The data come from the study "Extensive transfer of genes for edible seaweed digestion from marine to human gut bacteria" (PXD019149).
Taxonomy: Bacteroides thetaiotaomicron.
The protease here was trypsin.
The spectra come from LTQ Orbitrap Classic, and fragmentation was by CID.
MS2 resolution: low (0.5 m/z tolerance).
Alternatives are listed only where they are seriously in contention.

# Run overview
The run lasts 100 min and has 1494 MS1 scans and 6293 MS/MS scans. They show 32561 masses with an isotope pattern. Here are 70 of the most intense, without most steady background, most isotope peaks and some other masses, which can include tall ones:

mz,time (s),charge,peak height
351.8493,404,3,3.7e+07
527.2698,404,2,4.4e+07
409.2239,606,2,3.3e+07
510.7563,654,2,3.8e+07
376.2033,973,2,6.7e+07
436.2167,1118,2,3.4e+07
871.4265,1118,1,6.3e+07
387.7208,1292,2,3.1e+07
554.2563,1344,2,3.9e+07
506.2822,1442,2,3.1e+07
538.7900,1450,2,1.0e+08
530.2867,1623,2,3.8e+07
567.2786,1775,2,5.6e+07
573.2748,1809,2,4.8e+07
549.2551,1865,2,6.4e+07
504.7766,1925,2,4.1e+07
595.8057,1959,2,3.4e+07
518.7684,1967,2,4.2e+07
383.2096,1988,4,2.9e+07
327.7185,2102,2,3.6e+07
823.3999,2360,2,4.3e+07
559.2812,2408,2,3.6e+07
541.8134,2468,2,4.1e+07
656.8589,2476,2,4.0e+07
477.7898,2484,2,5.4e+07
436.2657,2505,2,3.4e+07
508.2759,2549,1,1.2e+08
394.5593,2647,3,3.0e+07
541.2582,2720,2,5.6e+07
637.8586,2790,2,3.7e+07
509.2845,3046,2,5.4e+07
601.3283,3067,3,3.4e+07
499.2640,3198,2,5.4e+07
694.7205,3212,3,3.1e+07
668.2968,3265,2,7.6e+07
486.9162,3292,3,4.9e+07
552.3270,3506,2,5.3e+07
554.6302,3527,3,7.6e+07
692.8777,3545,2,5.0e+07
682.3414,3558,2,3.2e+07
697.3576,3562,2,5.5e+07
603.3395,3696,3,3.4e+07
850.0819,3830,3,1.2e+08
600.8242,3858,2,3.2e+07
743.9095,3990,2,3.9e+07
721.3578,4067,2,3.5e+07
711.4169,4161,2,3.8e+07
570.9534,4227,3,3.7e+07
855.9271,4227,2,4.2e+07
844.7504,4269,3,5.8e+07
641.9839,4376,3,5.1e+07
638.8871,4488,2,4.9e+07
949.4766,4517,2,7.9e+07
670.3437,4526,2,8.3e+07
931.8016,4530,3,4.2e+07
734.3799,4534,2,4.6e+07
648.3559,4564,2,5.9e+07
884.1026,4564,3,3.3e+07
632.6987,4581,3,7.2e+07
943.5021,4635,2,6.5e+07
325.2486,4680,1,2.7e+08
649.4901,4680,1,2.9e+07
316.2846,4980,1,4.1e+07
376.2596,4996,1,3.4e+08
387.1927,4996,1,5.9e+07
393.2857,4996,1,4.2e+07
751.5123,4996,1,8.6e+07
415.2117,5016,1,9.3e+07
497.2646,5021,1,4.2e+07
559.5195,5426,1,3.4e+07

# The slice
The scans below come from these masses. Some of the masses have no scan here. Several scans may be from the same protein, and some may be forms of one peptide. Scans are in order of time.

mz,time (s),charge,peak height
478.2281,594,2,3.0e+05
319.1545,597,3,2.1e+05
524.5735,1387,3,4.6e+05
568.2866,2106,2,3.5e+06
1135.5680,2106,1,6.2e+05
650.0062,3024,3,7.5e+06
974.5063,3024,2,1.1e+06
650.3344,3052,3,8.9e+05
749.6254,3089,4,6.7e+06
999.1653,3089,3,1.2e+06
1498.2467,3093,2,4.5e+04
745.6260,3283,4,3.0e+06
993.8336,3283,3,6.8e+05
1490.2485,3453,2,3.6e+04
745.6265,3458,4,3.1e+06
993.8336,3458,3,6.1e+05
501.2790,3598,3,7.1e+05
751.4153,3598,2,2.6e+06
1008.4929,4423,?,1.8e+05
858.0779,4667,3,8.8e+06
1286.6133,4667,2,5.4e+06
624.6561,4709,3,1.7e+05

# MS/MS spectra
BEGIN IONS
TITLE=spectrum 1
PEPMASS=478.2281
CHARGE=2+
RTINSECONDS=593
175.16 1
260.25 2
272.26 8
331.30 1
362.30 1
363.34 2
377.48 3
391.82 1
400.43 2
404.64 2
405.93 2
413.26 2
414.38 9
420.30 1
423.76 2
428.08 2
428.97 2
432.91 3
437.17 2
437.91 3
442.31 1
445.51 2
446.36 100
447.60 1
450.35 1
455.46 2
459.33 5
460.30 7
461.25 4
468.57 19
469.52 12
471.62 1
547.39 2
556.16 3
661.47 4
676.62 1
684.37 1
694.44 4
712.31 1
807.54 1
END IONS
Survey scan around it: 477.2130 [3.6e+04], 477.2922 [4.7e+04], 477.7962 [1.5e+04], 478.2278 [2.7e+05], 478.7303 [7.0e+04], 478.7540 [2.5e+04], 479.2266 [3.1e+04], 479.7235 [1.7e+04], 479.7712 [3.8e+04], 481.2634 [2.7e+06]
Match: M(ox)M(ox)NFKPR
Certainty: fairly confident
From: DUF4890 domain-containing protein (K0H07_01870, A0AAW4Z2D2)
Ion assignments:
272.26: y2+
400.43: y3+
556.16: b4+
661.47: y5+

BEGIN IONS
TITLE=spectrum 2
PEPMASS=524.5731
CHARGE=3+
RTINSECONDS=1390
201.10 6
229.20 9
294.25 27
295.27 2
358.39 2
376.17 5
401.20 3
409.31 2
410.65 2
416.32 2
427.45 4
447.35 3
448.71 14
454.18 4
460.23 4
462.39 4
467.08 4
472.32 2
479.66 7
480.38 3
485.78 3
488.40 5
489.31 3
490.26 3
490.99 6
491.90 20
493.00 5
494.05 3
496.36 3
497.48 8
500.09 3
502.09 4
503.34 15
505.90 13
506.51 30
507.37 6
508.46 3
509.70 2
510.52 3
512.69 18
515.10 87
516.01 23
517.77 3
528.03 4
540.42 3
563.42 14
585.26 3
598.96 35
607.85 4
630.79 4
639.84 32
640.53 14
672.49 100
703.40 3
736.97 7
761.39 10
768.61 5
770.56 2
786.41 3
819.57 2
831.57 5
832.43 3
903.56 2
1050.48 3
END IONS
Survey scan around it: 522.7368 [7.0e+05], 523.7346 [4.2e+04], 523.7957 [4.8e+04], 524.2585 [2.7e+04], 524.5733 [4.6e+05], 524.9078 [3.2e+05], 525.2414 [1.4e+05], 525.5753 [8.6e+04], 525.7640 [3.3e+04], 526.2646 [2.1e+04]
Match: VEM(ox)AAPGM(ox)TKDDFK
Certainty: fairly confident
Competing matches: VEM(ox)AAP(ox)GMTKDDFK [doubtful]
From: Hsp20/alpha crystallin family protein (DW011_06320, A0A0P0FDI3)
Ion assignments (best match):
201.10: a2+
229.20: b2+
294.25: y2+
376.17: b3+
409.31: y3+
447.35: b4+
448.71: y12+++
491.90: y13+++
528.03: y9++
563.42: y10++
598.96: y11++
639.84: b12++
672.49: y12++ or b7+
736.97: y13++
819.57: b8+

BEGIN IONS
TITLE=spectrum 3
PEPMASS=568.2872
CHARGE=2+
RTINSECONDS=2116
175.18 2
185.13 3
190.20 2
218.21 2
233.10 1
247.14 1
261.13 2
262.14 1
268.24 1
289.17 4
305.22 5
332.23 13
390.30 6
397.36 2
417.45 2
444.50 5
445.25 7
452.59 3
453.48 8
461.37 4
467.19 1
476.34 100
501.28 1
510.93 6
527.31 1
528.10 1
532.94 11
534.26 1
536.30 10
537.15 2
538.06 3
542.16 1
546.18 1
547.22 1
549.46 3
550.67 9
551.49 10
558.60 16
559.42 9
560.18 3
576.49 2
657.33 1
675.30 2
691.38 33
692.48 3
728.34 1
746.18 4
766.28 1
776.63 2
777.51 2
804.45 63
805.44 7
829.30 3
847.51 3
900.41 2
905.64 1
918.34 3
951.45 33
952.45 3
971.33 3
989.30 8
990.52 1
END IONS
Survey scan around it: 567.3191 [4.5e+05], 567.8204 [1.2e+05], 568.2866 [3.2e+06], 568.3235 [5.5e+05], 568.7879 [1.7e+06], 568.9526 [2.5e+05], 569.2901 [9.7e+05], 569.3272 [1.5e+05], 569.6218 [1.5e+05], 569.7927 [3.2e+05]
Match: ALM(ox)LDDATAAK
Certainty: confident
From: DUF4890 domain-containing protein (K0H07_01870, A0AAW4Z2D2)
Ion assignments:
185.13: b2+
218.21: y2+
289.17: y3+
332.23: b3+
390.30: y4+
445.25: b4+
461.37: y5+
476.34: y9++
532.94: y10++
691.38: y7+
692.48: y7+ isotope
804.45: y8+
805.44: y8+ isotope
847.51: b8+
900.41: b9-H2O+
918.34: b9+
951.45: y9+
952.45: y9+ isotope
989.30: b10+

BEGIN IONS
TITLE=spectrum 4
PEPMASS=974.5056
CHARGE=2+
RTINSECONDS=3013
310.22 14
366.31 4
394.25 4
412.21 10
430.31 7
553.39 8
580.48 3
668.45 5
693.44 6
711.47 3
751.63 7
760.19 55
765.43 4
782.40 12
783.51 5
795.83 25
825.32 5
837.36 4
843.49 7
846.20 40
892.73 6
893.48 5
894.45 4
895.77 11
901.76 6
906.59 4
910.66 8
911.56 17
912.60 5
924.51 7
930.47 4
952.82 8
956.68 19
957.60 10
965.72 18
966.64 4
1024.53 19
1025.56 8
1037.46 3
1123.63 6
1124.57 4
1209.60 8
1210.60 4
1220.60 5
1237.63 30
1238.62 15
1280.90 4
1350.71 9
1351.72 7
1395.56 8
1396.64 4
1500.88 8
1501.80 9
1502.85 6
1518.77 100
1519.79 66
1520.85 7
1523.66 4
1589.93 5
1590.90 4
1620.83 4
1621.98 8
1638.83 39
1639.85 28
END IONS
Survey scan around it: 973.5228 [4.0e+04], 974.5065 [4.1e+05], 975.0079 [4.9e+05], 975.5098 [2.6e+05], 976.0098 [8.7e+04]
Match: TGVTAPAINVIENDKDYK
Certainty: confident
From: Hsp20/alpha crystallin family protein (DW011_06320, A0A0P0FDI3)
Ion assignments:
310.22: y2+
412.21: b5-H2O+
430.31: b5+
553.39: y4+
580.48: b7-H2O+
668.45: y5+
693.44: b8-H2O+
711.47: b8+
760.19: y13++
765.43: y6-NH3+
782.40: y6+
783.51: y6+ isotope
795.83: y14++
846.20: y15++
893.48: y7-H2O+
895.77: y16++
906.59: b10-H2O+
911.56: y7+
912.60: y7+ isotope
924.51: b10+
965.72: precursor-H2O++
1024.53: y8+
1025.56: y8+ isotope
1123.63: y9+
1124.57: y9+ isotope
1220.60: y10-NH3+
1237.63: y10+
1238.62: y10+ isotope
1350.71: y11+
1351.72: y11+ isotope
1500.88: y13-H2O+
1501.80: y13-NH3+
1502.85: y13-NH3+ isotope
1518.77: y13+
1519.79: y13+ isotope
1589.93: y14+
1590.90: y14+ isotope
1620.83: b16-H2O+
1621.98: b16-NH3+
1638.83: b16+
1639.85: b16+ isotope

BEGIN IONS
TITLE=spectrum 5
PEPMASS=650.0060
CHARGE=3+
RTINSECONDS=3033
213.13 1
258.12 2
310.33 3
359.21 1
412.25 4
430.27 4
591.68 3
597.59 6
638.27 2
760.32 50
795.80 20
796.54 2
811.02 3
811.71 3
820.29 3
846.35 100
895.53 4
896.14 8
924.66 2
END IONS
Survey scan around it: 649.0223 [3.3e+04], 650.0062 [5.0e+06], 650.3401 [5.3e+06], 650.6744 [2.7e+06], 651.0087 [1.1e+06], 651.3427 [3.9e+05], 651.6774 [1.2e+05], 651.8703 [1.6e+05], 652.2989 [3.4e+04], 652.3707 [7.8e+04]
Same neutral mass as scan 4, at another charge and at about the same time. Shared peaks include scan 4's b5+, b10+, y2+, y13++, y14++, y15++ and y16++.
Match: TGVTAPAINVIENDKDYK
Certainty: fairly confident
From: Hsp20/alpha crystallin family protein (DW011_06320, A0A0P0FDI3)
Ion assignments:
258.12: b3+
310.33: y2+
359.21: b4+
412.25: b5-H2O+
430.27: b5+
597.59: y16+++
760.32: y13++
795.80: y14++
811.02: b16-H2O++
820.29: b16++
846.35: y15++
895.53: y16++
924.66: b10+

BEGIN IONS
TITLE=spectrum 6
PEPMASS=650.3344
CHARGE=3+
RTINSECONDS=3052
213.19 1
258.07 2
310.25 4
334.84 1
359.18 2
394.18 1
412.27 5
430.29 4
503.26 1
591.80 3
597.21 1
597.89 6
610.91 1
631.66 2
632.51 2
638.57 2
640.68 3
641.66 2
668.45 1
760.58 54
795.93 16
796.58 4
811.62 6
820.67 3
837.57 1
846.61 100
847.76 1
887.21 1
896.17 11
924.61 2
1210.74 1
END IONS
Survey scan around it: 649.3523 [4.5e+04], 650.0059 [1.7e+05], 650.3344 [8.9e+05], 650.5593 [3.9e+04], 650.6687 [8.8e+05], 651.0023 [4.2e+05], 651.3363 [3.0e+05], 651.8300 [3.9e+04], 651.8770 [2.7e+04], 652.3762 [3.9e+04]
Relative to scan 4, this peptide measures about 0.98 Da heavier. The peaks in common include that scan's b5+, b10+, y2+, y13++, y14++, y15++ and y16++.
Match: TGVTAPAINVIEN(deam)DKDYK
Certainty: tentative
Competing matches: TGVTAPAIN(deam)VIENDKDYK [tentative]
From: Hsp20/alpha crystallin family protein (DW011_06320, A0A0P0FDI3)
Ion assignments (best match):
258.07: b3+
310.25: y2+
412.27: b5-H2O+
430.29: b5+
597.89: y16+++
632.51: b13-H2O++
760.58: y13++
795.93: y14++
811.62: b16-H2O++
820.67: b16++
846.61: y15++
896.17: y16++
924.61: b10+

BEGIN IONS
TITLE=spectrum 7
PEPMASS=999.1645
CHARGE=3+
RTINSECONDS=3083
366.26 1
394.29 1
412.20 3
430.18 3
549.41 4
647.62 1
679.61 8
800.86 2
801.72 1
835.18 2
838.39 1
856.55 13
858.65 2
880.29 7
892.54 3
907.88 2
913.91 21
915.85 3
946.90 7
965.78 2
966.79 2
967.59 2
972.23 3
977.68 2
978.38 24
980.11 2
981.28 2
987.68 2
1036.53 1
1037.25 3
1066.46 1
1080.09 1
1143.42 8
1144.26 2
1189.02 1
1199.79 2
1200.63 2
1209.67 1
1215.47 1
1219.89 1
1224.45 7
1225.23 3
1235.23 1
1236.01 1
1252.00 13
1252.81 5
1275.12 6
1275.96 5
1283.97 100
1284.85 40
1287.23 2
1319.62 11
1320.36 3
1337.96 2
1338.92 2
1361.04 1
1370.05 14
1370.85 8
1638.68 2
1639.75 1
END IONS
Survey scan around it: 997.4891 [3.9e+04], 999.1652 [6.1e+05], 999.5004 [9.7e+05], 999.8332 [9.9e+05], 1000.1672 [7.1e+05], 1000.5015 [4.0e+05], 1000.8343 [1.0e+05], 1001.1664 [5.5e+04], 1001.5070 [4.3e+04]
Relative to scan 4, the neutral mass is about 1047.48 Da heavier. Shared peaks include that scan's b5+ and b16+. Shifted by that mass, divided by the ion's charge: scan 4's y13++ to 1283.97 (y23++ here), y14++ to 1319.62 (y24++ here), y15++ to 1370.05 (y25++ here).
Match: TGVTAPAINVIENDKDYKVEM(ox)AAPGM(ox)TK
Certainty: confident
From: Hsp20/alpha crystallin family protein (DW011_06320, A0A0P0FDI3)
Ion assignments:
412.20: b5-H2O+
430.18: b5+
549.41: y5+
679.61: y12++
856.55: y23+++
892.54: b17-H2O++
913.91: y25+++
915.85: y16++
967.59: y9+
980.11: y17++
1143.42: y20++
1199.79: y21++
1224.45: b23++
1283.97: y23++
1319.62: y24++
1370.05: y25++
1638.68: b16+
1639.75: b16+ isotope

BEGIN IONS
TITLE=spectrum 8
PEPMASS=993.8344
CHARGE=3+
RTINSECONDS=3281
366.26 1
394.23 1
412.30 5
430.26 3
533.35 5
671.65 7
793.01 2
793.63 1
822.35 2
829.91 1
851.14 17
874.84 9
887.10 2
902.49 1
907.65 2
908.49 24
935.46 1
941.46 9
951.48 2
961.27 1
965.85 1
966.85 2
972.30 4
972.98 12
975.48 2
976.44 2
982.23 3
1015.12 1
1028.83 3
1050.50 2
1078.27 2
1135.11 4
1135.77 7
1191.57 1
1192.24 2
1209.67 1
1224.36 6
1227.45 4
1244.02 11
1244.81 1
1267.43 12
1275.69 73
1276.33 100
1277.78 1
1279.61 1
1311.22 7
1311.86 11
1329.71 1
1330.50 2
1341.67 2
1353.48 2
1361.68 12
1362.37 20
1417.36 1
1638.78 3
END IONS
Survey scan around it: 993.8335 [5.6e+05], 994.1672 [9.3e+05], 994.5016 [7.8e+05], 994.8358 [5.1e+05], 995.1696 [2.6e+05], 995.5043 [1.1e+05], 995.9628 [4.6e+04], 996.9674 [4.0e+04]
Compared with scan 7, this peptide measures about 15.99 Da lighter. Shared peaks include scan 7's b5+, b16+ and b23++. Moved by the same mass, divided by the ion's charge: that scan's y5+ to 533.35, y9+ to 951.48, y17++ to 972.30, y20++ to 1135.11, y23++ to 1275.69.
Match: TGVTAPAINVIENDKDYKVEM(ox)AAPGMTK
Certainty: fairly confident
From: Hsp20/alpha crystallin family protein (DW011_06320, A0A0P0FDI3)
Ion assignments:
430.26: b5+
533.35: y5+
874.84: y24+++
908.49: y25+++
941.46: y26+++
951.48: y9+
972.30: y17++
1028.83: y18++
1135.11: y20++
1224.36: b23++
1227.45: y22++
1275.69: y23++
1311.22: y24++
1341.67: y12+
1361.68: y25++
1638.78: b16+

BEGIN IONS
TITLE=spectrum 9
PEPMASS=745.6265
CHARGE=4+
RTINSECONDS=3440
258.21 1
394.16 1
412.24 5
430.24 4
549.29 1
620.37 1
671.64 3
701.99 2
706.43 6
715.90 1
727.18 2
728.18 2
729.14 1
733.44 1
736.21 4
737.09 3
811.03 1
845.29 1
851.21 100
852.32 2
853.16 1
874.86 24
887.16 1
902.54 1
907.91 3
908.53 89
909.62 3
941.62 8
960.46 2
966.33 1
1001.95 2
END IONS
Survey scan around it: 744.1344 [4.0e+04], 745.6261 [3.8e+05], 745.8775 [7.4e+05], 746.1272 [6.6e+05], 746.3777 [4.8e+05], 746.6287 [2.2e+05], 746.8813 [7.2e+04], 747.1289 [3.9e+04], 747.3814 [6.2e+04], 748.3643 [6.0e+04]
The same neutral mass as scan 8, at another charge, but 3 min later. A modification may sit on another residue here, which would move the fragments between the two sites. Shared peaks include scan 8's b5+, y24+++ and y25+++.
Match: TGVTAPAINVIENDKDYKVEMAAPGM(ox)TK
Certainty: fairly confident
From: Hsp20/alpha crystallin family protein (DW011_06320, A0A0P0FDI3)
Ion assignments:
412.24: b5-H2O+
430.24: b5+
874.86: y24+++
907.91: y16++
908.53: y25+++

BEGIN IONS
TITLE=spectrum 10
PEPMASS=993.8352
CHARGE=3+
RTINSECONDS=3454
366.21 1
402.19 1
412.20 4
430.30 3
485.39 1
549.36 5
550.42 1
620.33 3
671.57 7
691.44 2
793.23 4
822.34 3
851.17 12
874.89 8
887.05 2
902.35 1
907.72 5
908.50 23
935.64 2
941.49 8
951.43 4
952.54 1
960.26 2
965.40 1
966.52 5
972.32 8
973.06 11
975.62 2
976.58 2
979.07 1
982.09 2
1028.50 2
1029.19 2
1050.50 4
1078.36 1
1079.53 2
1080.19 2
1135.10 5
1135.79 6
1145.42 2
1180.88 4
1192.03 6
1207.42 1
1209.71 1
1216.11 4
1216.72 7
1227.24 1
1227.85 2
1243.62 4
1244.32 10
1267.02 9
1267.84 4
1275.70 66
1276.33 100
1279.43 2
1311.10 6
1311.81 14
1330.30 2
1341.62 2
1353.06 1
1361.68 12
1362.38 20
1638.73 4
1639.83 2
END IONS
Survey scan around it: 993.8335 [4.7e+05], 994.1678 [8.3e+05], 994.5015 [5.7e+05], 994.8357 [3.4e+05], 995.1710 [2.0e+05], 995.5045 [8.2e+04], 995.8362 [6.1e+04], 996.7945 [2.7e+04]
Same precursor as scan 8, but 3 min later. A modification may sit on another residue here, which would move the fragments between the two sites. Recurring here: that scan's y9+, y12+, y17++, y20++, y23++, y24++, y25++ and y25+++.
Match: TGVTAPAINVIENDKDYKVEMAAPGM(ox)TK
Certainty: confident
From: Hsp20/alpha crystallin family protein (DW011_06320, A0A0P0FDI3)
Ion assignments:
430.30: b5+
549.36: y5+
550.42: y5+ isotope
620.33: y6+
793.23: y14++
822.34: y8+
908.50: y25+++
951.43: y9+
952.54: y9+ isotope
972.32: y17++
1050.50: y10+
1135.10: y20++
1145.42: b21++
1180.88: b22++
1216.11: b23++
1267.02: y23-H2O++ or y23-NH3++
1275.70: y23++
1311.10: y24++
1341.62: y12+
1361.68: y25++
1638.73: b16+
1639.83: b16+ isotope

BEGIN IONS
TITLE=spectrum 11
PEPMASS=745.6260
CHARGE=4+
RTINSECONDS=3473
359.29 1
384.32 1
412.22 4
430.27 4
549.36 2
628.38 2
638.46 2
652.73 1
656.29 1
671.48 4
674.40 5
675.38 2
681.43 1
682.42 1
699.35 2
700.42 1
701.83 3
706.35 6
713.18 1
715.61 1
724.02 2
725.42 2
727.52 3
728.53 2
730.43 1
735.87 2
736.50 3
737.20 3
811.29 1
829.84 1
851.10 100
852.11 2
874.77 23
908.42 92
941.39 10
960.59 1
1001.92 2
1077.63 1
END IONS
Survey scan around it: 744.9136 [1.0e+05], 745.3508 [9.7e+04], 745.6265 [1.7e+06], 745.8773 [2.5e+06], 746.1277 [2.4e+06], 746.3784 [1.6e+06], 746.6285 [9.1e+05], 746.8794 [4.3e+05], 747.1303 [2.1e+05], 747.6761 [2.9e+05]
Same precursor as scan 9. A modification may sit on another residue here, which would move the fragments between the two sites. The peaks in common include that scan's b5+, y24+++ and y25+++.
Match: TGVTAPAINVIENDKDYKVEM(ox)AAPGMTK
Certainty: tentative
Competing matches: TGVTAPAINVIENDKDYKVEMAAPGM(ox)TK [doubtful]
From: Hsp20/alpha crystallin family protein (DW011_06320, A0A0P0FDI3)
Ion assignments (best match):
412.22: b5-H2O+
430.27: b5+
671.48: y12++
874.77: y24+++
908.42: y25+++
941.39: y26+++

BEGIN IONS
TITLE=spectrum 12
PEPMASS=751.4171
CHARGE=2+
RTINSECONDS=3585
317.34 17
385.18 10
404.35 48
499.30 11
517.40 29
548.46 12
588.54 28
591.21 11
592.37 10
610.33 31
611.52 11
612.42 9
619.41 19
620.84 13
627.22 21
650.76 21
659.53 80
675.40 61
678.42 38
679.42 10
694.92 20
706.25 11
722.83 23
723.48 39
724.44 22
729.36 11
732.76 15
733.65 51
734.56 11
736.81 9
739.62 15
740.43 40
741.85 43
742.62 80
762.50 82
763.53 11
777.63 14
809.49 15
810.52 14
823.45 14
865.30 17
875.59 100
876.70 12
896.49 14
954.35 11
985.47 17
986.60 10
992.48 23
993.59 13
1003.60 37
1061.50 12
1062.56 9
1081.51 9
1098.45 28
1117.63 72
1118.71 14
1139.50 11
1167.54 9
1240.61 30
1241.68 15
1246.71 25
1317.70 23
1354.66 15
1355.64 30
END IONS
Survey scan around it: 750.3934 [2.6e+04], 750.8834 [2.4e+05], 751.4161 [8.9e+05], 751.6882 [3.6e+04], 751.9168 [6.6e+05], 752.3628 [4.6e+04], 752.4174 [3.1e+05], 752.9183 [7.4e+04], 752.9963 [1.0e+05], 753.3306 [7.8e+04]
Match: IAAENQLSSALSGLK
Certainty: confident
From: LemA protein (BatF92_18690, A0A679HID2)
Ion assignments:
317.34: y3+
385.18: b4+
404.35: y4+
499.30: b5+
517.40: y5+
588.54: y6+
610.33: b6-NH3+
611.52: b6-NH3+ isotope
627.22: b6+
659.53: y13++
675.40: y7+
694.92: y14++
740.43: b7+
742.62: precursor-H2O++
762.50: y8+
763.53: y8+ isotope
809.49: b8-H2O+
875.59: y9+
876.70: y9+ isotope
896.49: b9-H2O+
985.47: b10+
1003.60: y10+
1081.51: b11-NH3+
1117.63: y11+
1118.71: y11+ isotope
1167.54: b12-H2O+
1246.71: y12+
1317.70: y13+
1355.64: b14+

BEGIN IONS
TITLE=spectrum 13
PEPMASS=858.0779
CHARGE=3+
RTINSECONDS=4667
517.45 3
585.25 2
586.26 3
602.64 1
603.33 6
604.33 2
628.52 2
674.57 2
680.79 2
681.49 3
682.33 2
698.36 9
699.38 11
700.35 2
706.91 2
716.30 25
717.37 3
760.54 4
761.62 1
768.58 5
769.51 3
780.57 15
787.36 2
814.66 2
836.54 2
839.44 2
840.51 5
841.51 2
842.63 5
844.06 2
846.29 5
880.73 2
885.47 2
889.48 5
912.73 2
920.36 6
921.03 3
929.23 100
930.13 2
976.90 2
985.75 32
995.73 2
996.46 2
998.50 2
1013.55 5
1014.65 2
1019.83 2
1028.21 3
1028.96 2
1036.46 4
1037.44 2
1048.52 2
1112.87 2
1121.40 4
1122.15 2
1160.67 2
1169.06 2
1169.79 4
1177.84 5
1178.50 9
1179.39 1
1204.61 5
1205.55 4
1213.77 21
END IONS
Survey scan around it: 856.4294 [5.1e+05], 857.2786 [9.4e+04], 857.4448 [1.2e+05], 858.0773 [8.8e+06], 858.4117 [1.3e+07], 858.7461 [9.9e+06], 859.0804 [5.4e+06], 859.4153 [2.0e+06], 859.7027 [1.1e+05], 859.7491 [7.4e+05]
Match: TNSNWLPSIFNDFFENEWLAK
Certainty: confident
From: Hsp20/alpha crystallin family protein (DW011_06320, A0A0P0FDI3)
Ion assignments:
517.45: y4+
586.26: b5-NH3+
603.33: b5+
604.33: b5+ isotope
698.36: b6-H2O+ or y11-NH3++
699.38: b6-NH3+
700.35: b6-NH3+ isotope
716.30: b6+
717.37: b6+ isotope
760.54: y6+
761.62: y6+ isotope
780.57: y12++
842.63: b14++
880.73: y14++
889.48: y7+
929.23: y15++
985.75: y16++
1013.55: b9+
1014.65: b9+ isotope
1036.46: y8+
1037.44: y8+ isotope
1178.50: b19++
1213.77: b20++

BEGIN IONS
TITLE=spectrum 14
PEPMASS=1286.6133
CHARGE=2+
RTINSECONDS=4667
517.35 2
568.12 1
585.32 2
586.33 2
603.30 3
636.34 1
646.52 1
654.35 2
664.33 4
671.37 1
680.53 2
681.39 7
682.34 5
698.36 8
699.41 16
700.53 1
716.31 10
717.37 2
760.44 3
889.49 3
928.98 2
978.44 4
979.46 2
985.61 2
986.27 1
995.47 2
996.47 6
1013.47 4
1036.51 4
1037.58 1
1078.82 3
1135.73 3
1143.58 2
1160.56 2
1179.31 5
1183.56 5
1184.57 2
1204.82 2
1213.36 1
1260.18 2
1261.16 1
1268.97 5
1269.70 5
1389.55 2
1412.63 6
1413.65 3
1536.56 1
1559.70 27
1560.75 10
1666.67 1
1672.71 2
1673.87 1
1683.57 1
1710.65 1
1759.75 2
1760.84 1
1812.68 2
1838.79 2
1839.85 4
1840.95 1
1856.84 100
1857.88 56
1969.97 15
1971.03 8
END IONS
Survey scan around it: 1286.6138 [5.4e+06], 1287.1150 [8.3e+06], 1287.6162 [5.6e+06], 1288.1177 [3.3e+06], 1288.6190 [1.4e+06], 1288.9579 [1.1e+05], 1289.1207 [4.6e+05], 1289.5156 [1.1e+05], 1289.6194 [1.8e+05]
The same neutral mass as scan 13, in a different charge state and at about the same time. The peaks in common include that scan's b5+, b6+, b9+, y6+, y7+, y8+ and y15++.
Match: TNSNWLPSIFNDFFENEWLAK
Certainty: confident
From: Hsp20/alpha crystallin family protein (DW011_06320, A0A0P0FDI3)
Ion assignments:
586.33: b5-NH3+
603.30: b5+
698.36: b6-H2O+
699.41: b6-NH3+
700.53: b6-NH3+ isotope
716.31: b6+
717.37: b6+ isotope
760.44: y6+
889.49: y7+
928.98: y15++
995.47: b9-H2O+
996.47: b9-NH3+
1013.47: b9+
1036.51: y8+
1037.58: y8+ isotope
1135.73: y18++
1143.58: b10-NH3+
1160.56: b10+
1179.31: y19++
1183.56: y9+
1184.57: y9+ isotope
1412.63: y11+
1413.65: y11+ isotope
1559.70: y12+
1560.75: y12+ isotope
1672.71: y13+
1673.87: y13+ isotope
1759.75: y14+
1760.84: y14+ isotope
1838.79: y15-H2O+
1839.85: y15-NH3+
1840.95: y15-NH3+ isotope
1856.84: y15+
1857.88: y15+ isotope
1969.97: y16+
1971.03: y16+ isotope

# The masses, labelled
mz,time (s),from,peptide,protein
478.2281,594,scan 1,M(ox)M(ox)NFKPR,DUF4890 domain-containing protein (A0AAW4Z2D2)
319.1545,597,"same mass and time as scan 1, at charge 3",M(ox)M(ox)NFKPR,DUF4890 domain-containing protein (A0AAW4Z2D2)
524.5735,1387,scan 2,VEM(ox)AAPGM(ox)TKDDFK (site uncertain),Hsp20/alpha crystallin family protein (A0A0P0FDI3)
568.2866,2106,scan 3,ALM(ox)LDDATAAK,DUF4890 domain-containing protein (A0AAW4Z2D2)
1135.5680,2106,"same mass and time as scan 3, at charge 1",ALM(ox)LDDATAAK,DUF4890 domain-containing protein (A0AAW4Z2D2)
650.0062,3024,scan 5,TGVTAPAINVIENDKDYK,Hsp20/alpha crystallin family protein (A0A0P0FDI3)
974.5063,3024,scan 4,TGVTAPAINVIENDKDYK,Hsp20/alpha crystallin family protein (A0A0P0FDI3)
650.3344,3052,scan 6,TGVTAPAINVIEN(deam)DKDYK (site uncertain),Hsp20/alpha crystallin family protein (A0A0P0FDI3)
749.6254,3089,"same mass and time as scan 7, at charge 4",TGVTAPAINVIENDKDYKVEM(ox)AAPGM(ox)TK,Hsp20/alpha crystallin family protein (A0A0P0FDI3)
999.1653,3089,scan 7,TGVTAPAINVIENDKDYKVEM(ox)AAPGM(ox)TK,Hsp20/alpha crystallin family protein (A0A0P0FDI3)
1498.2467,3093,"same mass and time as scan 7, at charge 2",TGVTAPAINVIENDKDYKVEM(ox)AAPGM(ox)TK,Hsp20/alpha crystallin family protein (A0A0P0FDI3)
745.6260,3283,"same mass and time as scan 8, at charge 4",TGVTAPAINVIENDKDYKVEM(ox)AAPGMTK,Hsp20/alpha crystallin family protein (A0A0P0FDI3)
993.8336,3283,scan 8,TGVTAPAINVIENDKDYKVEM(ox)AAPGMTK,Hsp20/alpha crystallin family protein (A0A0P0FDI3)
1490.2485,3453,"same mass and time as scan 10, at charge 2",TGVTAPAINVIENDKDYKVEMAAPGM(ox)TK,Hsp20/alpha crystallin family protein (A0A0P0FDI3)
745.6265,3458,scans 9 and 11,TGVTAPAINVIENDKDYKVEMAAPGM(ox)TK,Hsp20/alpha crystallin family protein (A0A0P0FDI3)
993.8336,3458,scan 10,TGVTAPAINVIENDKDYKVEMAAPGM(ox)TK,Hsp20/alpha crystallin family protein (A0A0P0FDI3)
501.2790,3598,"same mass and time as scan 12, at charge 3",IAAENQLSSALSGLK,LemA protein (A0A679HID2)
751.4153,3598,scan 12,IAAENQLSSALSGLK,LemA protein (A0A679HID2)
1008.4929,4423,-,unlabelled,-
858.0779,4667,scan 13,TNSNWLPSIFNDFFENEWLAK,Hsp20/alpha crystallin family protein (A0A0P0FDI3)
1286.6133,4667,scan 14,TNSNWLPSIFNDFFENEWLAK,Hsp20/alpha crystallin family protein (A0A0P0FDI3)
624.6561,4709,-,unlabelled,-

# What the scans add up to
- Scans 1 and 3: 2 peptides of DUF4890 domain-containing protein (K0H07_01870, A0AAW4Z2D2). These scans cover residues 51-61 and 78-84 of its 194 residues.
- Scans 2, 4, 5, 6, 7, 8, 9, 10, 11, 13 and 14: 4 peptides of Hsp20/alpha crystallin family protein (DW011_06320, A0A0P0FDI3). These scans cover residues 6-58 of its 142 residues.